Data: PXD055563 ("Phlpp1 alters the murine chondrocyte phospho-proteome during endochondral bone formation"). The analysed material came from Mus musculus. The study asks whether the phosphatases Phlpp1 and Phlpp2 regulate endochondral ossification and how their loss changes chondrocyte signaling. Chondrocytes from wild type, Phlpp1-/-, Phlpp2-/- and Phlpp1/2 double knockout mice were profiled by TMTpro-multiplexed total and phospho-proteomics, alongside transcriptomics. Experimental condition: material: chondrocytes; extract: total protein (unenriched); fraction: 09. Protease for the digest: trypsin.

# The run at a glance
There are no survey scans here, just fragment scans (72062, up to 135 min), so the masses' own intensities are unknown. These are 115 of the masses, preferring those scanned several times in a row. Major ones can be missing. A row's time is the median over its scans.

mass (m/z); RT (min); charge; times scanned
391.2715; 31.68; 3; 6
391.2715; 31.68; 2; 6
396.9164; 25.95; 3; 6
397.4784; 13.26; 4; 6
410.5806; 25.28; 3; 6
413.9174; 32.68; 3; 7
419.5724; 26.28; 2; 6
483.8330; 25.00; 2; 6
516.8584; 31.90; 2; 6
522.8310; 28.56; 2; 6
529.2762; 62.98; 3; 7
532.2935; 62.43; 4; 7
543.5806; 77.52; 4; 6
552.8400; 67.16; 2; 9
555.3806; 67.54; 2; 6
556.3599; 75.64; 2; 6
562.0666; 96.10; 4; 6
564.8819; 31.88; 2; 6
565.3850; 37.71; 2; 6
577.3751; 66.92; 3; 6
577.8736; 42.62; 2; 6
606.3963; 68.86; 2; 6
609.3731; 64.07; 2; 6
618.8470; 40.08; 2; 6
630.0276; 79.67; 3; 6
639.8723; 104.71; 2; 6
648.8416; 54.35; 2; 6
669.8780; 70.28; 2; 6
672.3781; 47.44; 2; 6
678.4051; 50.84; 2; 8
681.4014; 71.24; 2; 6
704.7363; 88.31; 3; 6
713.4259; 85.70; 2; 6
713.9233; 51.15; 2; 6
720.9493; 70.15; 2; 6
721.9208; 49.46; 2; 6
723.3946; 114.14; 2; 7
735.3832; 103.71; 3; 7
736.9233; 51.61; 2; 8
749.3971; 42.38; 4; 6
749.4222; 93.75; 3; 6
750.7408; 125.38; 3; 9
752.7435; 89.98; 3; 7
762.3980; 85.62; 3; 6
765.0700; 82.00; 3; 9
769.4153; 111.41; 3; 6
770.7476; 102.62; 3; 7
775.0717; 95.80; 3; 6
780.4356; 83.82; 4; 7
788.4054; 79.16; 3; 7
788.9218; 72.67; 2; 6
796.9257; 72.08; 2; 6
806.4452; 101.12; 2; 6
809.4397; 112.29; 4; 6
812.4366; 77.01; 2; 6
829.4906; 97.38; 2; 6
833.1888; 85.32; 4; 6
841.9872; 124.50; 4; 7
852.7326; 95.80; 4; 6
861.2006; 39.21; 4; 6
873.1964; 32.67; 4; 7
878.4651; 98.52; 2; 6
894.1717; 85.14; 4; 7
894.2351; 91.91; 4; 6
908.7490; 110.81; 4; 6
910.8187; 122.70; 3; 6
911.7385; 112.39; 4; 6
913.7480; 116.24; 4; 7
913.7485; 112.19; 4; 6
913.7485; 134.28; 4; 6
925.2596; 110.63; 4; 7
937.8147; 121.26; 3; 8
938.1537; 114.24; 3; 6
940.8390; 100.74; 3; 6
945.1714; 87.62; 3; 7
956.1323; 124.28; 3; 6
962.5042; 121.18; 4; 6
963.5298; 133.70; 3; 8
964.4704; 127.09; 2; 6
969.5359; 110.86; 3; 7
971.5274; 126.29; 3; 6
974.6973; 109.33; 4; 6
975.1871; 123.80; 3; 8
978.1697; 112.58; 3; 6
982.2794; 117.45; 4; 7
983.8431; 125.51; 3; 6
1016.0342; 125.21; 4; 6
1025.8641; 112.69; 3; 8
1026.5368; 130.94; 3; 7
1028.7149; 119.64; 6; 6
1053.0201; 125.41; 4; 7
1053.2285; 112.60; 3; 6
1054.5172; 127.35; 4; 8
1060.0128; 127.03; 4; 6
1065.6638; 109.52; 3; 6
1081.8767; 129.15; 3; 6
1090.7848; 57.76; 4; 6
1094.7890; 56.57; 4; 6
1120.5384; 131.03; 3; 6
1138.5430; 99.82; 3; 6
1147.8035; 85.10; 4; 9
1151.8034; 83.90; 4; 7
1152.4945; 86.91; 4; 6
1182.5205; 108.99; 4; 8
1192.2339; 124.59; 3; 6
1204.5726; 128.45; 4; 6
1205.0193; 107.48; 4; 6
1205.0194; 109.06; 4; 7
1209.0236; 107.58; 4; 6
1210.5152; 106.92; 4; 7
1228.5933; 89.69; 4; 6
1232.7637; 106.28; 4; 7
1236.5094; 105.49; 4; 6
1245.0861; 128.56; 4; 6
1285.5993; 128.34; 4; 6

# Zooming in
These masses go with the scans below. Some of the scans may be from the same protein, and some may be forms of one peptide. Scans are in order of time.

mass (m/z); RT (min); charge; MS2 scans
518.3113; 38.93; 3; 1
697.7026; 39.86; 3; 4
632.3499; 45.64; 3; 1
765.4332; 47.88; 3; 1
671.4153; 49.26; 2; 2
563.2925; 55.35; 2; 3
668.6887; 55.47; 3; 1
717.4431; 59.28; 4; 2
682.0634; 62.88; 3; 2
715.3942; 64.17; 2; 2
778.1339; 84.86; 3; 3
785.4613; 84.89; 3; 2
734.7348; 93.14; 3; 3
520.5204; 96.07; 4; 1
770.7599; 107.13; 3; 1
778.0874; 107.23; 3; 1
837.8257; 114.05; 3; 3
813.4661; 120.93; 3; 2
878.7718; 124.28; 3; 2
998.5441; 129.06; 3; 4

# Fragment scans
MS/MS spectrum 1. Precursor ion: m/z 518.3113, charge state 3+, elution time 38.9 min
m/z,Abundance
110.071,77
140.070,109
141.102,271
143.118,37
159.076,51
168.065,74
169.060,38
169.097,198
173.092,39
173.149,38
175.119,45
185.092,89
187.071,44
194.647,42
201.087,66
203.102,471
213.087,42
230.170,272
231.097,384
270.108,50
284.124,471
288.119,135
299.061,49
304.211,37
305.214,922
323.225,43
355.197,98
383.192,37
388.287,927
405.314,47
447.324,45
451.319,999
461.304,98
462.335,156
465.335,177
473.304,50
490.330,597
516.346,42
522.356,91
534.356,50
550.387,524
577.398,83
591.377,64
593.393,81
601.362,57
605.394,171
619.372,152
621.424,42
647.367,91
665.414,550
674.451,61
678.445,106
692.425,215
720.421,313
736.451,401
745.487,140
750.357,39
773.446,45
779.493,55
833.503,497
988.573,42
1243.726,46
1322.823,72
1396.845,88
Ranking:
  TEGK[TMTpro]PADVK[TMTpro] [99%]
From: Microtubule-associated protein 4 (Map4, P27546)
Peak annotations:
mz,ion
203.102,a2+
213.087,b2-H2O+
231.097,b2+
270.108,b3-H2O+
284.124,PAD internal
288.119,b3+
305.214,intact tag
383.192,PADV internal
451.319,y1+
550.387,y2+
601.362,EGK[TMTpro]-H2O internal
619.372,EGK[TMTpro] internal
665.414,y3+
692.425,a4+
720.421,b4+
736.451,y4+
833.503,y5+
1322.823,y7+

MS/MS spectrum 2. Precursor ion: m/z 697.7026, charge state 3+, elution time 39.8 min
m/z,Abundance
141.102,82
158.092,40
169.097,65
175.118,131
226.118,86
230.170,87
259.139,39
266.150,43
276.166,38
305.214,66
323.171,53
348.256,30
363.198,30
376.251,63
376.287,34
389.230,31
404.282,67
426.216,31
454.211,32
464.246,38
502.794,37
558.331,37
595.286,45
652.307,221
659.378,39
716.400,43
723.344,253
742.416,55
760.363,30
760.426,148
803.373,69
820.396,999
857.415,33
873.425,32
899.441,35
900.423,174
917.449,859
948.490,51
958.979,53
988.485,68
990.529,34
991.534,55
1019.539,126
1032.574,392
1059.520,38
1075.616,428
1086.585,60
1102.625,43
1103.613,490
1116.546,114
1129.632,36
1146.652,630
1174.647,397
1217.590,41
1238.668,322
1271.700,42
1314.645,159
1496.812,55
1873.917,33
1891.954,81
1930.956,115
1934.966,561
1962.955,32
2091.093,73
Ranking:
  [TMTpro]-RNTTPTGAAPPAGMTSTR [99%]
From: Microtubule-associated protein 4 (Map4, P27546)
Peak annotations:
mz,ion
141.102,AP-CO internal
158.092,y1-NH3+
169.097,AP internal
175.118,y1+
226.118,PAG internal
259.139,y2-NH3+
266.150,APP internal
276.166,y2+
305.214,intact tag
323.171,PPAG internal
363.198,y3+
389.230,b4++
454.211,PPAGM internal
464.246,y4+
558.331,b2-NH3+
595.286,y5+
652.307,y6+
659.378,b3-NH3+
723.344,y7+
760.426,b4-NH3+
803.373,y8-NH3+
820.396,y8+
899.441,y9-H2O+
900.423,y9-NH3+
917.449,y9+
988.485,y10+
1032.574,b7+
1059.520,y11+
1075.616,a8+
1086.585,b8-NH3+
1103.613,b8+
1116.546,y12+
1146.652,a9+
1174.647,b9+
1217.590,y13+
1271.700,b10+
1314.645,y14+
1496.812,b13+
2091.093,precursor+

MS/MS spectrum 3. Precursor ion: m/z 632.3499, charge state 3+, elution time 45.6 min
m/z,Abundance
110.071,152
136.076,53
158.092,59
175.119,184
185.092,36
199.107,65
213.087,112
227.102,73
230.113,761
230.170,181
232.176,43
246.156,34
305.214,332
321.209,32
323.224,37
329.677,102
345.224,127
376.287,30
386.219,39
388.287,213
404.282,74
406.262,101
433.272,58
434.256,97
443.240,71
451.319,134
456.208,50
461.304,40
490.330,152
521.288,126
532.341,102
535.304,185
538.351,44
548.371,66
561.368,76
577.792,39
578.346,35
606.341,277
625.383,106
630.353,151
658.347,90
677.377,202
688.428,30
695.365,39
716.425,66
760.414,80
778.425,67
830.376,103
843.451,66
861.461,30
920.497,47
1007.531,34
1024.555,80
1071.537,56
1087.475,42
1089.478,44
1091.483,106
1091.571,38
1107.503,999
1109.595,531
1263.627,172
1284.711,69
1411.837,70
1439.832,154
Ranking:
  [TMTpro]-TEAATTAGK[TMTpro]PEPN [99%]
From: Microtubule-associated protein 4 (Map4, P27546)
Peak annotations:
mz,ion
213.087,y2-NH3+
230.113,y2+
305.214,intact tag
406.262,b1+
456.208,y4+
535.304,b2+
561.368,AGK[TMTpro] internal
578.346,a3+
606.341,b3+
677.377,b4+
716.425,GK[TMTpro]PE internal
760.414,b5-H2O+
778.425,b5+
861.461,b6-H2O+
1007.531,b8+
1411.837,a9+
1439.832,b9+

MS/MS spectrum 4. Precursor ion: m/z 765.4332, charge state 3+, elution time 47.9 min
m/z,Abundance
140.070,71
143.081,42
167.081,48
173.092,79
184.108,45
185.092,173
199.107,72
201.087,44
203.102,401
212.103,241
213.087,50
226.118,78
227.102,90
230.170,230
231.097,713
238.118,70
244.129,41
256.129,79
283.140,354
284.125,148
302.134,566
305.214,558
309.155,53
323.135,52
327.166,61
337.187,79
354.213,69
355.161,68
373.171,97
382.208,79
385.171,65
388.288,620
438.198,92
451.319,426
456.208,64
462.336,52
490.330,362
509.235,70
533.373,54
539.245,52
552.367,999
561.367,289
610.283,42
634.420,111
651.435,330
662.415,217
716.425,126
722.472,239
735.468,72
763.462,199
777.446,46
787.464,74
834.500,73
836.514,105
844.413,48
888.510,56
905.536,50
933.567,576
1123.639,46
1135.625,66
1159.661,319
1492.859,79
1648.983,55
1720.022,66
Ranking:
  TEAATTAGK[TMTpro]PEPNAVTK[TMTpro] [99%]
From: Microtubule-associated protein 4 (Map4, P27546)
Peak annotations:
mz,ion
143.081,AA internal
173.092,AT internal
184.108,PN-CO internal
199.107,PE-CO internal
201.087,EA internal
203.102,a2+
212.103,PN internal
213.087,b2-H2O+
226.118,AAT-H2O internal
227.102,PE internal
231.097,b2+
244.129,AAT internal
283.140,PNA internal
284.125,b3-H2O+
302.134,b3+
305.214,intact tag
355.161,b4-H2O+
373.171,b4+
382.208,PNAV internal
438.198,PEPN internal
451.319,y1+
456.208,b5-H2O+
462.336,GK[TMTpro]-CO internal
490.330,GK[TMTpro] internal
509.235,PEPNA internal
552.367,y2+
561.367,AGK[TMTpro] internal
651.435,y3+
662.415,TAGK[TMTpro] internal
716.425,GK[TMTpro]PE internal
722.472,y4+
836.514,y5+
933.567,y6+
1135.625,b9+
1159.661,y8+
1648.983,y10+
1720.022,y11+

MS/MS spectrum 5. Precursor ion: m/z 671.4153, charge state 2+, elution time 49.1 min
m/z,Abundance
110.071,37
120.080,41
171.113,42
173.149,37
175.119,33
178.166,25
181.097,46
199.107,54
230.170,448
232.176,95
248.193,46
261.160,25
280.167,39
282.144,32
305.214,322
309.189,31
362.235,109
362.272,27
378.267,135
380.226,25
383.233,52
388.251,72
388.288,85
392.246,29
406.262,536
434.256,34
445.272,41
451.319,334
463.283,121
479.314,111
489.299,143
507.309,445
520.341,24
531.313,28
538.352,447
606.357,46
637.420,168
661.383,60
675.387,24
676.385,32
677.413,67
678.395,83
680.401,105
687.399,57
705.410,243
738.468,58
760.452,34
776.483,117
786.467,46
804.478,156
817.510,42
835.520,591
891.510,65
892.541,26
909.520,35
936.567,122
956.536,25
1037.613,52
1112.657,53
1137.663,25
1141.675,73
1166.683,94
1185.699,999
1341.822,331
Ranking:
  [TMTpro]-TTPTVSK[TMTpro] [99%]
From: Microtubule-associated protein 4 (Map4, P27546)
Peak annotations:
mz,ion
171.113,TP-CO internal
181.097,TP-H2O internal
199.107,TP internal
305.214,intact tag
378.267,a1+
406.262,b1+
451.319,y1+
479.314,a2+
489.299,b2-H2O+
507.309,b2+
520.341,y2-H2O+
538.352,y2+
637.420,y3+
677.413,a4+
687.399,b4-H2O+
705.410,b4+
738.468,y4+
776.483,a5+
786.467,b5-H2O+
804.478,b5+
817.510,y5-H2O+
835.520,y5+
891.510,b6+
936.567,y6+
1341.822,precursor+

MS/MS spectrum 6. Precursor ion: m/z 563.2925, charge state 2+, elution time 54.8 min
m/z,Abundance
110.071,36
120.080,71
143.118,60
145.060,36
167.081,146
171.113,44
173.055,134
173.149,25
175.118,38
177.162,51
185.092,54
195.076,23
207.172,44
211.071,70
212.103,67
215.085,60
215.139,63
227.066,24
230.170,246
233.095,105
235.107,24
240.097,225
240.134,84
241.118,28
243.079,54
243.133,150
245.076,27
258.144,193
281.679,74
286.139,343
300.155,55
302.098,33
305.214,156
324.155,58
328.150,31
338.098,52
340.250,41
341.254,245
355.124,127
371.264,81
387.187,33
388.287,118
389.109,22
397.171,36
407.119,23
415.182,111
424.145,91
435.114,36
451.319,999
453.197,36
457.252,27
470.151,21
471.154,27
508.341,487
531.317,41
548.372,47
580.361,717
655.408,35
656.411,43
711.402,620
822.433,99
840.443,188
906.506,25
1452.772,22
Ranking:
  DGLEMEK[TMTpro] [98%]
From: Translationally-controlled tumor protein (Tpt1, P63028)
Peak annotations:
mz,ion
143.118,GL-CO internal
145.060,a2+
171.113,GL internal
173.055,b2+
215.139,LE-CO internal
243.133,LE internal
258.144,a3+
286.139,b3+
300.155,GLE internal
305.214,intact tag
387.187,a4+
397.171,b4-H2O+
415.182,b4+
451.319,y1+
580.361,y2+
711.402,y3+
822.433,y4-H2O+
840.443,y4+

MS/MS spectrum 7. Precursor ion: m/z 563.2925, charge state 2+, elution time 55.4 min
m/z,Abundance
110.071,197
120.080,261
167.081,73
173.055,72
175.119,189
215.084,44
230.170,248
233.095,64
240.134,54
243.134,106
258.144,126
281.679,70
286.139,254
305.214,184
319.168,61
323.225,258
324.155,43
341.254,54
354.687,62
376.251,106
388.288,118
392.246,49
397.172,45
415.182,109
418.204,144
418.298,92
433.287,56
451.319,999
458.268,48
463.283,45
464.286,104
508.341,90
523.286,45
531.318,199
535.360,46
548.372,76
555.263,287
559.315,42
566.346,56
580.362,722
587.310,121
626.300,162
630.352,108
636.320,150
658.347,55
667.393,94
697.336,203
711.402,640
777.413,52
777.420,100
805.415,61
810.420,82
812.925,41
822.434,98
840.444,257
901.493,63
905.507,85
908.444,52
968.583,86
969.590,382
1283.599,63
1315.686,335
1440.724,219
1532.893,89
Same precursor as scan 6. Recurring here: that scan's b2+, b3+, b4+, y1+, y2+, y3+ and y4+.
Ranking:
  DGLEMEK[TMTpro] [98%]
From: Translationally-controlled tumor protein (Tpt1, P63028)
Peak annotations:
mz,ion
173.055,b2+
258.144,a3+
286.139,b3+
305.214,intact tag
397.172,b4-H2O+
415.182,b4+
451.319,y1+
580.362,y2+
711.402,y3+
822.434,y4-H2O+
840.444,y4+

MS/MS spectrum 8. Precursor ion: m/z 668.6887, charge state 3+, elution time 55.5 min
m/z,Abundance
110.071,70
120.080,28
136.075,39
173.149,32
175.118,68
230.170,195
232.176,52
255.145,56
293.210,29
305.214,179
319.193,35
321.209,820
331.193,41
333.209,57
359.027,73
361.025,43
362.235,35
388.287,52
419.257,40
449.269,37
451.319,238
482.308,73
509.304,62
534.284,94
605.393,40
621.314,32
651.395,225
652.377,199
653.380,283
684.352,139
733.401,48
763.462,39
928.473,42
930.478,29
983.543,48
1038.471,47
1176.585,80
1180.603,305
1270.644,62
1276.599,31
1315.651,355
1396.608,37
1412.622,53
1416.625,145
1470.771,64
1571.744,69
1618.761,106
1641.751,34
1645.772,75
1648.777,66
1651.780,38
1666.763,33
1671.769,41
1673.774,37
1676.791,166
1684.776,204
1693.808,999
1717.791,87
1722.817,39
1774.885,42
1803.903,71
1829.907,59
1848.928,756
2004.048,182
Ranking:
  [TMTpro]-GGDSIGETPTPGASK[TMTpro] and a sodium ion in place of a proton (+21.982 Da), position not fixed by the fragments [40%]
From: Splicing factor 3B subunit 1 (Sf3b1, Q99NB9), if the peptide is right
Peak annotations:
mz,ion
305.214,intact tag
362.235,b1+
419.257,b2+
451.319,y1+
534.284,b3+
621.314,b4+
763.462,y5+
1270.644,y10+
1470.771,y12+
2004.048,precursor+

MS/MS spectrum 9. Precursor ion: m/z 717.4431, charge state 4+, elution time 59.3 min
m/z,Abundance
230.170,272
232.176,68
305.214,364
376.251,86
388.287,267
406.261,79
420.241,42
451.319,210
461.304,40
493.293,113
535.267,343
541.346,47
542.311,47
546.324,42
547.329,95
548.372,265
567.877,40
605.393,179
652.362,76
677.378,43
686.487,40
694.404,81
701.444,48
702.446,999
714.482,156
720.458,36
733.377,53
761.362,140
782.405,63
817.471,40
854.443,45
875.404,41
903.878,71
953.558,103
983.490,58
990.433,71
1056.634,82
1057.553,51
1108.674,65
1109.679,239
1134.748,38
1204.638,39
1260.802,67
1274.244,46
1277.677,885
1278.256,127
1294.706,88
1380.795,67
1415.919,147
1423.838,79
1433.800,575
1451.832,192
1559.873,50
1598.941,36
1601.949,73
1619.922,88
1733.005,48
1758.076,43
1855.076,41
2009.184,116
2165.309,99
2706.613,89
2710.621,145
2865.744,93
Ranking:
  [TMTpro]-TSPSK[TMTpro]PSSAPALK[TMTpro]PGPK[TMTpro] [99%]
From: Microtubule-associated protein 4 (Map4, P27546)
Peak annotations:
mz,ion
305.214,intact tag
406.261,b1+
451.319,y1+
493.293,b2+
548.372,y2+
567.877,y5++
605.393,y3+
677.378,b4+
702.446,y4+
714.482,PALK[TMTpro] internal
1109.679,b5+
1134.748,y5+
1380.795,b8+
1415.919,y8+
1423.838,a9+
1451.832,b9+
1619.922,b11+
1733.005,b12+
1758.076,y12+
2165.309,b13+
Looks chimeric with: [TMTpro]-DDPENDNSELPTAK[TMTpro] [z=3] - b2+ 535.267, y4+ 720.458, b4+ 761.362, b5+ 875.404, b6+ 990.433

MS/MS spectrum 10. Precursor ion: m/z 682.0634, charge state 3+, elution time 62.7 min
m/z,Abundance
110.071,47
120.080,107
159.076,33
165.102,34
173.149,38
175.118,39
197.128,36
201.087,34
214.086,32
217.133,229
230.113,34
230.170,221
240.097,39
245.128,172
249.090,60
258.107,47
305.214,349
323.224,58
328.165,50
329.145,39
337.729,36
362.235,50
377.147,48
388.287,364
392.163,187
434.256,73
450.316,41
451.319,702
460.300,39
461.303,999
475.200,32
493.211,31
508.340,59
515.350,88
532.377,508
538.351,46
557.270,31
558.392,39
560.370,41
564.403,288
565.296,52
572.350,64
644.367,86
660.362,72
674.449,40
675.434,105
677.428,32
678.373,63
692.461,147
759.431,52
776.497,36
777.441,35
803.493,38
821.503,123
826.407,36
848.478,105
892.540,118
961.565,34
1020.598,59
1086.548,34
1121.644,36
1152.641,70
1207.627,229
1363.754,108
Ranking:
  VK[TMTpro]PFM[Oxidation]TGAAEQIK[TMTpro] [98%]
From: Translationally-controlled tumor protein (Tpt1, P63028)
Peak annotations:
mz,ion
120.080,Imm-F
230.113,TGA internal
305.214,intact tag
329.145,AEQ internal
377.147,M[Oxidation]TGA internal
392.163,PFM[Oxidation] internal
451.319,y1+
493.211,PFM[Oxidation]T internal
515.350,b2-NH3+
532.377,b2+
564.403,y2+
674.449,y3-H2O+
675.434,y3-NH3+
677.428,K[TMTpro]PF internal
692.461,y3+
776.497,b4+
803.493,y4-H2O+
821.503,y4+
892.540,y5+
1020.598,y7+
1121.644,y8+
1152.641,b8+

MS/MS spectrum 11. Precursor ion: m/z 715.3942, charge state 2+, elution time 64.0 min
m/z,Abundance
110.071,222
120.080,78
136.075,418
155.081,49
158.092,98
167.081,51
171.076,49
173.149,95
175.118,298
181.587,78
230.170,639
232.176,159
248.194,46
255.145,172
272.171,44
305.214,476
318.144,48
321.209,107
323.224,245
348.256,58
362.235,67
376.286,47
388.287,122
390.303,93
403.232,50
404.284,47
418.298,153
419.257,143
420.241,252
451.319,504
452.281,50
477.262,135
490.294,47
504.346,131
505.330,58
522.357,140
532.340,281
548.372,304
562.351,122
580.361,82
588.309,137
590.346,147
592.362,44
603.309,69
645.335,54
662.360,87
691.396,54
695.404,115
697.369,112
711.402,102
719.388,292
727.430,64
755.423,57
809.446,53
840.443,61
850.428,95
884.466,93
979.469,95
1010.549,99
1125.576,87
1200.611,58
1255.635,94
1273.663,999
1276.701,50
Relative to scan 6, the neutral mass is about 304.20 Da heavier. Shared peaks include that scan's y1+, y2+, y3+ and y4+. Shifted by that mass: that scan's b2+ to 477.262, b3+ to 590.346, b4+ to 719.388.
Ranking:
  [TMTpro]-DGLEMEK[TMTpro] [99%]
From: Translationally-controlled tumor protein (Tpt1, P63028)
Peak annotations:
mz,ion
305.214,intact tag
420.241,b1+
451.319,y1+
477.262,b2+
562.351,a3+
580.361,y2+
590.346,b3+
691.396,a4+
711.402,y3+
719.388,b4+
840.443,y4+
850.428,b5+
979.469,b6+
1010.549,y6+

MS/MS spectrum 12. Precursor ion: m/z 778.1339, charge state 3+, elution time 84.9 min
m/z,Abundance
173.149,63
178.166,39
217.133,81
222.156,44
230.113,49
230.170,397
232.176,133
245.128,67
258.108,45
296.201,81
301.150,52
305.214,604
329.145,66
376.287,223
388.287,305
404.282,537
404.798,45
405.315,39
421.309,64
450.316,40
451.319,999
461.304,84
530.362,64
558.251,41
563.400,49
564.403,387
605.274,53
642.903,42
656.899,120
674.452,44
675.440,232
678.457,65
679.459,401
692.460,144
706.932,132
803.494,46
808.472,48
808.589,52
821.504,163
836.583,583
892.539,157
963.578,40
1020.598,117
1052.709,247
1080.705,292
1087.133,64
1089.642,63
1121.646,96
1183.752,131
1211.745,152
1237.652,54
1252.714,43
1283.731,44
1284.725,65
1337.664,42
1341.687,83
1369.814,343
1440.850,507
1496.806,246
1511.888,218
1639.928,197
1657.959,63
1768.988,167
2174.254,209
Relative to scan 10, the neutral mass is about 288.21 Da heavier. Shared peaks include that scan's y1+, y2+, y3+, y4+, y5+, y7+ and y8+. Moved by the same mass: that scan's b8+ to 1440.850.
Ranking:
  [TMTpro]-VK[TMTpro]PFMTGAAEQIK[TMTpro] [99%]
From: Translationally-controlled tumor protein (Tpt1, P63028)
Peak annotations:
mz,ion
217.133,PF-CO internal
230.113,TGA internal
245.128,PF internal
258.108,EQ internal
301.150,TGAA internal
305.214,intact tag
329.145,AEQ internal
376.287,a1+
404.282,b1+
451.319,y1+
530.362,K[TMTpro]P internal
564.403,y2+
605.274,PFMTGA internal
656.899,b6++
674.452,y3-H2O+
675.440,y3-NH3+
692.460,y3+
803.494,y4-H2O+
808.472,K[TMTpro]PFM internal
808.589,a2+
821.504,y4+
836.583,b2+
892.539,y5+
963.578,y6+
1020.598,y7+
1052.709,a4+
1080.705,b4+
1121.646,y8+
1183.752,a5+
1211.745,b5+
1369.814,b7+
1440.850,b8+
1496.806,y11+
1511.888,b9+
1768.988,b11+

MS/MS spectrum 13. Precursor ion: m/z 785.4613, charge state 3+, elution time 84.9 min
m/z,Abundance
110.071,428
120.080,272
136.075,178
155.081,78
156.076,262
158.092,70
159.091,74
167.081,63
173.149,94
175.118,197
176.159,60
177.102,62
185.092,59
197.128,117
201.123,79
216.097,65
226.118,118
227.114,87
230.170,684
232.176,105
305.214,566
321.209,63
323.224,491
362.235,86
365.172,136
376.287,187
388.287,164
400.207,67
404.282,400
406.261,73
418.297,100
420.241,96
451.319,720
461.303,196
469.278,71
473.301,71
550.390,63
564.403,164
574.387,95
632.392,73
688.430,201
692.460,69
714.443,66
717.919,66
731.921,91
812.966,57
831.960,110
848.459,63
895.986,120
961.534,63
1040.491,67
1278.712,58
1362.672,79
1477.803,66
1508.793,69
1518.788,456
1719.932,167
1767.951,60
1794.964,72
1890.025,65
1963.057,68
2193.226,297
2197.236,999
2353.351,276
Ranking:
  [TMTpro]-VK[TMTpro]PFMTGAAEQIK[TMTpro] plus a sodium ion in place of a proton (+21.982 Da), site not determined [40%]
From: Translationally-controlled tumor protein (Tpt1, P63028), if the peptide is right
Peak annotations:
mz,ion
120.080,Imm-F
305.214,intact tag
376.287,a1+
404.282,b1+
451.319,y1+
564.403,y2+
692.460,y3+
831.960,b10++
895.986,b11++
1518.788,y11+

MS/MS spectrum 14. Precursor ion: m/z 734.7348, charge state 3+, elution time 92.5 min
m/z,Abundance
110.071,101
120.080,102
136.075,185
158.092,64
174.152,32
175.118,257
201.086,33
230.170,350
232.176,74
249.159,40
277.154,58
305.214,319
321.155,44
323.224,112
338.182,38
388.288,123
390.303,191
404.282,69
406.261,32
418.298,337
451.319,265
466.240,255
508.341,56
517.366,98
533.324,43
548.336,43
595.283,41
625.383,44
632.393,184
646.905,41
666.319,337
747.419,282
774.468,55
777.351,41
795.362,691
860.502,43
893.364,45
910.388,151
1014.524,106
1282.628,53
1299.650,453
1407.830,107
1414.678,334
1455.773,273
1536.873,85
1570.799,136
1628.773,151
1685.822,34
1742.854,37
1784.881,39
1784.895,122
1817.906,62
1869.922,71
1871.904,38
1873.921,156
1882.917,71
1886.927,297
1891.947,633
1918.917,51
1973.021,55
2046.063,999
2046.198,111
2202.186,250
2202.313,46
Ranking:
  [TMTpro]-IVDDLK[TMTpro]DEAEQYR [99%]
From: Splicing factor 3B subunit 1 (Sf3b1, Q99NB9)
Peak annotations:
mz,ion
136.075,Imm-Y
158.092,y1-NH3+
175.118,y1+
201.086,EA internal
305.214,intact tag
321.155,y2-NH3+
338.182,y2+
390.303,a1+
418.298,b1+
466.240,y3+
517.366,b2+
548.336,K[TMTpro]D internal
595.283,y4+
632.393,b3+
646.905,b6++
666.319,y5+
747.419,b4+
777.351,y6-H2O+
795.362,y6+
860.502,b5+
893.364,y7-NH3+
910.388,y7+
1407.830,b7+
1455.773,y9+
1536.873,b8+
1570.799,y10+
1685.822,y11+
1784.895,y12+
2202.186,precursor+

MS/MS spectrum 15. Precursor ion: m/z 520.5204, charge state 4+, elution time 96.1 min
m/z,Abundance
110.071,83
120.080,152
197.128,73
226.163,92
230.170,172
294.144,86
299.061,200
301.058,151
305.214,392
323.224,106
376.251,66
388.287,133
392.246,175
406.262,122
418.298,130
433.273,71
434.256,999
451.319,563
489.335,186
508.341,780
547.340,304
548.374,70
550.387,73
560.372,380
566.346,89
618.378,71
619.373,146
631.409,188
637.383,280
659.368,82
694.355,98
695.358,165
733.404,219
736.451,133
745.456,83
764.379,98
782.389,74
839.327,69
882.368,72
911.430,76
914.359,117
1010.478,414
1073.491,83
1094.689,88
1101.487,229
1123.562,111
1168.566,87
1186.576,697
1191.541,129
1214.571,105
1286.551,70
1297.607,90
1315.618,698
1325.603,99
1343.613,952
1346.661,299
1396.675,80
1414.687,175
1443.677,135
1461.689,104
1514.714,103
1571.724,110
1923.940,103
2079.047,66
Ranking: no peptide assigned

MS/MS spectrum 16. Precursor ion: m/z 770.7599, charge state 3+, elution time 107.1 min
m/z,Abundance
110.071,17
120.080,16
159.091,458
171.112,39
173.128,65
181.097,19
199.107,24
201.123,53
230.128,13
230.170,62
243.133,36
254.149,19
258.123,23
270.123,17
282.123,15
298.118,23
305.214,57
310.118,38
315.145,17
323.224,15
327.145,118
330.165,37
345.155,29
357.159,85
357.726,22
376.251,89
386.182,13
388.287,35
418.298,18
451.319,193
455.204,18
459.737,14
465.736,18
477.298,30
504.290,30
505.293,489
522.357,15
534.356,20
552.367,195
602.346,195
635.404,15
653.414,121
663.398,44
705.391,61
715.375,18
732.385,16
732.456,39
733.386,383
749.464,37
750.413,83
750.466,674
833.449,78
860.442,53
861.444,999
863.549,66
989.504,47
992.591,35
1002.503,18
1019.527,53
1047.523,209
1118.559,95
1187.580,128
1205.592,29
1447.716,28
Ranking:
  [TMTpro]-AEPMQWASLELPTTK[TMTpro] [99%]
From: Cysteine and histidine-rich domain-containing protein 1 (Chordc1, Q9D1P4)
Peak annotations:
mz,ion
159.091,Imm-W
171.112,PT-CO internal
173.128,SL-CO internal
181.097,PT-H2O internal
199.107,PT internal
201.123,SL internal
230.128,WA-CO internal
243.133,LE internal
258.123,WA internal
305.214,intact tag
315.145,QW internal
327.145,WAS-H2O internal
330.165,SLE internal
345.155,WAS internal
357.159,PMQ internal
376.251,b1+
386.182,QWA internal
451.319,y1+
477.298,a2+
505.293,b2+
534.356,y2-H2O+
552.367,y2+
602.346,b3+
635.404,y3-H2O+
653.414,y3+
705.391,a4+
715.375,b4-H2O+
732.456,y4-H2O+
733.386,b4+
750.466,y4+
833.449,a5+
861.444,b5+
863.549,y5+
992.591,y6+
1019.527,a6+
1047.523,b6+
1118.559,b7+
1187.580,b8-H2O+
1205.592,b8+
1447.716,b10+

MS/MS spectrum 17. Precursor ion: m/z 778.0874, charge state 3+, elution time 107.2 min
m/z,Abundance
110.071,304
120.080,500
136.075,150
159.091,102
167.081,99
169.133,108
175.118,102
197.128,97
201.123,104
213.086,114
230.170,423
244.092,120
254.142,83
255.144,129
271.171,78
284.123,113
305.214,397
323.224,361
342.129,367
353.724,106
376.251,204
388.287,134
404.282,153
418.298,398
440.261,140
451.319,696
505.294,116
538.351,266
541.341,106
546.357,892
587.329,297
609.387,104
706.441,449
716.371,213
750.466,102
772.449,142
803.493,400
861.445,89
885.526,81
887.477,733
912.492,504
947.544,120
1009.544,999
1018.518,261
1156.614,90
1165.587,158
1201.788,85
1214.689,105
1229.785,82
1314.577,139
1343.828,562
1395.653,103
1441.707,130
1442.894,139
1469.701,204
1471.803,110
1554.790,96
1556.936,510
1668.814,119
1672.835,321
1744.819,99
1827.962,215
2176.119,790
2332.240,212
Ranking:
  [TMTpro]-AEPMQWASLELPTTK[TMTpro] and a sodium ion in place of a proton (+21.982 Da), position not fixed by the fragments [40%]
From: Cysteine and histidine-rich domain-containing protein 1 (Chordc1, Q9D1P4), if the peptide is right
Peak annotations:
mz,ion
159.091,Imm-W
305.214,intact tag
376.251,b1+
451.319,y1+
505.294,b2+
750.466,y4+
861.445,b5+
1214.689,y8+
1441.707,a10+
1469.701,b10+
1471.803,y10+
1827.962,y13+
2332.240,precursor+

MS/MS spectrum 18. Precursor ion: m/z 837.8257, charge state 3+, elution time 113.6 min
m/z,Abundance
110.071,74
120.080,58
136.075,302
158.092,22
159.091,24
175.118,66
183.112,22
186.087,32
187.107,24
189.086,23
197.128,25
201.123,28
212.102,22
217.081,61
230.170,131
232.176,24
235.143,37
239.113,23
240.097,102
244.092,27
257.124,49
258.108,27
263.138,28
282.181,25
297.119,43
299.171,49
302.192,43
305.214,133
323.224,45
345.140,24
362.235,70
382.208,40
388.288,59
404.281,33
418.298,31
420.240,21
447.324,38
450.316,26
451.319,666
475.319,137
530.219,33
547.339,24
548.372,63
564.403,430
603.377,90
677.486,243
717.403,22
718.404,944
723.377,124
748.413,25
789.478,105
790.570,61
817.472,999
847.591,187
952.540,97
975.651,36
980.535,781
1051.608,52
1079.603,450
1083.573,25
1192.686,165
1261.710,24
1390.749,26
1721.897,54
Ranking:
  [TMTpro]-GIQDVYVLSEQQGLLLK[TMTpro] [99%]
From: Major vault protein (Mvp, Q9EQK5)
Peak annotations:
mz,ion
136.075,Imm-Y
158.092,QG-CO internal
183.112,LS-H2O internal
186.087,QG internal
189.086,SE-CO internal
201.123,LS internal
217.081,SE internal
235.143,VY-CO internal
240.097,EQ-H2O internal
244.092,QD internal
257.124,QQ internal
258.108,EQ internal
263.138,VY internal
299.171,QGL internal
305.214,intact tag
345.140,SEQ internal
362.235,b1+
447.324,a2+
451.319,y1+
475.319,b2+
564.403,y2+
603.377,b3+
677.486,y3+
718.404,b4+
789.478,a5+
790.570,y4+
817.472,b5+
847.591,y5+
952.540,a6+
975.651,y6+
980.535,b6+
1051.608,a7+
1079.603,b7+
1192.686,b8+
1261.710,b9-H2O+
1390.749,b10-H2O+
1721.897,b13+

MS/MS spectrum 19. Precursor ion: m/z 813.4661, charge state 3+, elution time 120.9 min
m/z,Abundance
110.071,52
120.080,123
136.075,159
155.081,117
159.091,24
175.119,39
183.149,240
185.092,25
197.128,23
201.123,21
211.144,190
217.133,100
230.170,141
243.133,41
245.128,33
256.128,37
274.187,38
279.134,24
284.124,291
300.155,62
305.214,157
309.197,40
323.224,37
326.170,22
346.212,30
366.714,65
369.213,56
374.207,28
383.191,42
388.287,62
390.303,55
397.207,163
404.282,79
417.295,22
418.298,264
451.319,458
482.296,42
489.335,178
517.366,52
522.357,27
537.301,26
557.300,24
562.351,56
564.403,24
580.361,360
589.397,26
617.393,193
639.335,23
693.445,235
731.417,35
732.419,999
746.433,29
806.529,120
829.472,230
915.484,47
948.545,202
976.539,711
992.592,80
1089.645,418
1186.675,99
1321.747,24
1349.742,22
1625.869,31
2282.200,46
Ranking:
  [TMTpro]-LAQDPFPLYPGELLEK[TMTpro] [99%]
From: Major vault protein (Mvp, Q9EQK5)
Peak annotations:
mz,ion
120.080,Imm-F
136.075,Imm-Y
155.081,PG internal
183.149,PL-CO internal
211.144,PL internal
217.133,PF-CO internal
243.133,EL internal
245.128,PF internal
284.124,PGE internal
300.155,GEL internal
305.214,intact tag
374.207,PLY internal
390.303,a1+
397.207,PGEL internal
418.298,b1+
451.319,y1+
489.335,b2+
562.351,y2-H2O+
580.361,y2+
589.397,a3+
617.393,b3+
639.335,PGELLE internal
693.445,y3+
732.419,b4+
806.529,y4+
829.472,b5+
948.545,a6+
976.539,b6+
992.592,y6+
1089.645,y7+
1186.675,b8+
1321.747,a9+
1349.742,b9+

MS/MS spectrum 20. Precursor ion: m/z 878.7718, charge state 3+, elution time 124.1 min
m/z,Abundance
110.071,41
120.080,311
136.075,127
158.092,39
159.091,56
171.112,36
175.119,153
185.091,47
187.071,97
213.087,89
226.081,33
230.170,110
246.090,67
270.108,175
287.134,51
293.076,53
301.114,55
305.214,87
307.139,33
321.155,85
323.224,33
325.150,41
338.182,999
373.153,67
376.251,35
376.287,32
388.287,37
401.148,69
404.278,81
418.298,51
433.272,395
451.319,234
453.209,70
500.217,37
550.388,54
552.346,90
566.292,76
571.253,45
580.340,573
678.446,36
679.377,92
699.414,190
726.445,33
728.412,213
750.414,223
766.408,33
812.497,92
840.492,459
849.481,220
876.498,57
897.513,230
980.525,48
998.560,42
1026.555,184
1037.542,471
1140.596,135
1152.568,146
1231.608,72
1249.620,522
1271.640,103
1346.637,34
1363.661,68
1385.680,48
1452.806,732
Ranking:
  [TMTpro]-QFFIGENMNPDGMVALLDYR [99%]
From: Translationally-controlled tumor protein (Tpt1, P63028)
Peak annotations:
mz,ion
120.080,Imm-F
136.075,Imm-Y
158.092,y1-NH3+
171.112,IG internal
175.119,y1+
185.091,PD-CO internal
187.071,GE internal
213.087,PD internal
246.090,NM internal
270.108,PDG internal
301.114,GEN internal
305.214,intact tag
321.155,y2-NH3+
338.182,y2+
401.148,PDGM internal
433.272,b1+
453.209,y3+
500.217,PDGMV internal
552.346,a2+
566.292,y4+
571.253,PDGMVA internal
580.340,b2+
679.377,y5+
699.414,a3+
750.414,y6+
812.497,a4+
840.492,b4+
849.481,y7+
897.513,b5+
980.525,y8+
998.560,a6+
1026.555,b6+
1037.542,y9+
1140.596,b7+
1152.568,y10+
1231.608,y11-H2O+
1249.620,y11+
1271.640,b8+
1346.637,y12-NH3+
1363.661,y12+
1385.680,b9+

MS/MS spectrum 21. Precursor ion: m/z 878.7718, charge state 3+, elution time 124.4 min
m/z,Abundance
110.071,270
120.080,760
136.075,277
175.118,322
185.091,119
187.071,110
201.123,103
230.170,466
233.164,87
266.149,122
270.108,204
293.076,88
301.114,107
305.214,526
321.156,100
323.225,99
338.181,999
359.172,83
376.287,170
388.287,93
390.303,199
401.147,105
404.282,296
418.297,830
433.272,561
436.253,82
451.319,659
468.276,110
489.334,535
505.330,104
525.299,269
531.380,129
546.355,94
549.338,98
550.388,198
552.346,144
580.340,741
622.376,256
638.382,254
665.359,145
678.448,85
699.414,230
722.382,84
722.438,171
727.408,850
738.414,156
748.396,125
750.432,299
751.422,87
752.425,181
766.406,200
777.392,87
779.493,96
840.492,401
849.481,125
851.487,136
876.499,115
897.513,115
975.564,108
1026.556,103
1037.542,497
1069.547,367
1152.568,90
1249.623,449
The same precursor as scan 20 and at about the same time. Recurring here: that scan's b5+, b6+, y1+, y2+, y7+, y9+, y10+ and y11+.
Ranking:
  [TMTpro]-QFFIGENMNPDGMVALLDYR [99%]
From: Translationally-controlled tumor protein (Tpt1, P63028)
Peak annotations:
mz,ion
120.080,Imm-F
136.075,Imm-Y
175.118,y1+
187.071,GE internal
270.108,PDG internal
301.114,GEN internal
305.214,intact tag
321.156,y2-NH3+
338.181,y2+
359.172,GMVA internal
401.147,PDGM internal
433.272,b1+
552.346,a2+
580.340,b2+
699.414,a3+
727.408,b3+
840.492,b4+
849.481,y7+
897.513,b5+
1026.556,b6+
1037.542,y9+
1152.568,y10+
1249.623,y11+

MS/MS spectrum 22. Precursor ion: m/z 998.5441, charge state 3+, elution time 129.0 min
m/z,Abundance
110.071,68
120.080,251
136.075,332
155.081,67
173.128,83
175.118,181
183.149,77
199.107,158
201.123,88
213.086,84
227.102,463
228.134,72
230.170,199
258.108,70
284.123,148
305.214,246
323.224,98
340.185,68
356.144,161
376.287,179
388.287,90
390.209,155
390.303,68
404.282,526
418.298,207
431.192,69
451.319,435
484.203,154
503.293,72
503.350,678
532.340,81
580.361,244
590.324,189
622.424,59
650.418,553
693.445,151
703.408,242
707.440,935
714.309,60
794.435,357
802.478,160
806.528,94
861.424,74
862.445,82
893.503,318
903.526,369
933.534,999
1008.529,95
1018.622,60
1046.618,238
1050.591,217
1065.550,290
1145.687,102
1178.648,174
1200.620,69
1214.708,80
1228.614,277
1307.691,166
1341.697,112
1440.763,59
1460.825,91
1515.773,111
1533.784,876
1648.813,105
Ranking:
  [TMTpro]-VVFGPELVSLDPEEQFTVLSLSAGR [99%]
From: Major vault protein (Mvp, Q9EQK5)
Peak annotations:
mz,ion
120.080,Imm-F
155.081,GP internal
173.128,SL-CO internal
175.118,y1+
199.107,PE-CO internal
201.123,SL internal
213.086,DP internal
227.102,PE internal
258.108,EQ internal
284.123,GPE internal
305.214,intact tag
340.185,PEL internal
356.144,PEE internal
376.287,a1+
390.209,y4+
404.282,b1+
431.192,FGPE internal
484.203,PEEQ internal
503.293,y5+
503.350,b2+
590.324,y6+
622.424,a3+
650.418,b3+
703.408,y7+
707.440,b4+
802.478,y8+
903.526,y9+
933.534,b6+
1018.622,a7+
1046.618,b7+
1050.591,y10+
1145.687,b8+
1178.648,y11+
1214.708,b9-H2O+
1307.691,y12+
1460.825,b11+
1515.773,y14-H2O+
1533.784,y14+
1648.813,y15+

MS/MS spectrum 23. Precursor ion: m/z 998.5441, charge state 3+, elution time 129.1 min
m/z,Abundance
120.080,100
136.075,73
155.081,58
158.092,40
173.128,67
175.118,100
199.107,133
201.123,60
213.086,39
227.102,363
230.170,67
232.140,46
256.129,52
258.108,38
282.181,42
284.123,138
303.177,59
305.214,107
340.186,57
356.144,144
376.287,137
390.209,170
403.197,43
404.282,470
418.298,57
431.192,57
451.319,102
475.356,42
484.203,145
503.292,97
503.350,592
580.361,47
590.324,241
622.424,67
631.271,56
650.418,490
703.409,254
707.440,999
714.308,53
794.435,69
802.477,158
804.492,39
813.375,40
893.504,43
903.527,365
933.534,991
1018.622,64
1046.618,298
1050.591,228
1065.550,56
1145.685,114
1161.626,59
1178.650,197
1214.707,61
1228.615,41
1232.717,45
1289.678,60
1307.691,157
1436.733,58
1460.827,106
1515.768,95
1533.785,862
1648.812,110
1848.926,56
Same precursor as scan 22 and at about the same time. Shared peaks include that scan's y7+, y8+, y9+, y10+, y11+, y12+, y14+ and y15+.
Ranking:
  [TMTpro]-VVFGPELVSLDPEEQFTVLSLSAGR [99%]
From: Major vault protein (Mvp, Q9EQK5)
Peak annotations:
mz,ion
120.080,Imm-F
155.081,GP internal
158.092,y1-NH3+
173.128,SL-CO internal
175.118,y1+
199.107,PE-CO internal
201.123,SL internal
213.086,DP internal
227.102,PE internal
232.140,y2+
258.108,EQ internal
284.123,GPE internal
303.177,y3+
305.214,intact tag
340.186,PEL internal
356.144,PEE internal
376.287,a1+
390.209,y4+
404.282,b1+
431.192,FGPE internal
475.356,a2+
484.203,PEEQ internal
503.292,y5+
503.350,b2+
590.324,y6+
622.424,a3+
631.271,PEEQF internal
650.418,b3+
703.409,y7+
707.440,b4+
802.477,y8+
804.492,b5+
903.527,y9+
933.534,b6+
1018.622,a7+
1046.618,b7+
1050.591,y10+
1145.685,b8+
1161.626,y11-NH3+
1178.650,y11+
1214.707,b9-H2O+
1232.717,b9+
1289.678,y12-H2O+
1307.691,y12+
1436.733,y13+
1460.827,b11+
1515.768,y14-H2O+
1533.785,y14+
1648.812,y15+
1848.926,y17+

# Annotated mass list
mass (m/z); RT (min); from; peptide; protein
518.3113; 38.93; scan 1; TEGK[TMTpro]PADVK[TMTpro]; Map4
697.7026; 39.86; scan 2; [TMTpro]-RNTTPTGAAPPAGMTSTR; Map4
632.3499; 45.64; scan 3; [TMTpro]-TEAATTAGK[TMTpro]PEPN; Map4
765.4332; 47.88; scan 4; TEAATTAGK[TMTpro]PEPNAVTK[TMTpro]; Map4
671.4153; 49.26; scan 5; [TMTpro]-TTPTVSK[TMTpro]; Map4
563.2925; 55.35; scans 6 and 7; DGLEMEK[TMTpro]; Tpt1
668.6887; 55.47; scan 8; [TMTpro]-GGDSIGETPTPGASK[TMTpro] plus a sodium ion in place of a proton (+21.982 Da), site not determined (only a guess); Sf3b1, if the peptide is right
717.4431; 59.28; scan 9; [TMTpro]-TSPSK[TMTpro]PSSAPALK[TMTpro]PGPK[TMTpro]; Map4
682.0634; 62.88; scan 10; VK[TMTpro]PFM[Oxidation]TGAAEQIK[TMTpro]; Tpt1
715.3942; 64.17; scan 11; [TMTpro]-DGLEMEK[TMTpro]; Tpt1
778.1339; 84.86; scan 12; [TMTpro]-VK[TMTpro]PFMTGAAEQIK[TMTpro]; Tpt1
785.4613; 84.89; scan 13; [TMTpro]-VK[TMTpro]PFMTGAAEQIK[TMTpro] plus a sodium ion in place of a proton (+21.982 Da), site not determined (only a guess); Tpt1, if the peptide is right
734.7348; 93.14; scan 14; [TMTpro]-IVDDLK[TMTpro]DEAEQYR; Sf3b1
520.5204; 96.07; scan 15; no label; -
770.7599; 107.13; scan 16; [TMTpro]-AEPMQWASLELPTTK[TMTpro]; Chordc1
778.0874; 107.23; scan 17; [TMTpro]-AEPMQWASLELPTTK[TMTpro] plus a sodium ion in place of a proton (+21.982 Da), site not determined (only a guess); Chordc1, if the peptide is right
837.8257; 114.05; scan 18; [TMTpro]-GIQDVYVLSEQQGLLLK[TMTpro]; Mvp
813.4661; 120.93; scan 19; [TMTpro]-LAQDPFPLYPGELLEK[TMTpro]; Mvp
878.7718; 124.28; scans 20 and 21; [TMTpro]-QFFIGENMNPDGMVALLDYR; Tpt1
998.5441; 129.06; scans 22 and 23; [TMTpro]-VVFGPELVSLDPEEQFTVLSLSAGR; Mvp

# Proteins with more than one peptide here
- Scans 1, 2, 3, 4, 5 and 9: 6 peptides of Microtubule-associated protein 4 (Map4, P27546). These scans cover residues 759-782, 812-820, 844-861 and 933-949 of its 1125 residues.
- Scans 6, 7, 10, 11, 12, 20 and 21: 3 peptides of Translationally-controlled tumor protein (Tpt1, P63028). These scans cover residues 111-123, 133-152 and 165-171 of its 172 residues. Scan 13 may belong here too.
- Scans 18, 19, 22 and 23: 3 peptides of Major vault protein (Mvp, Q9EQK5). These scans cover residues 92-107, 319-335 and 480-504 of its 861 residues.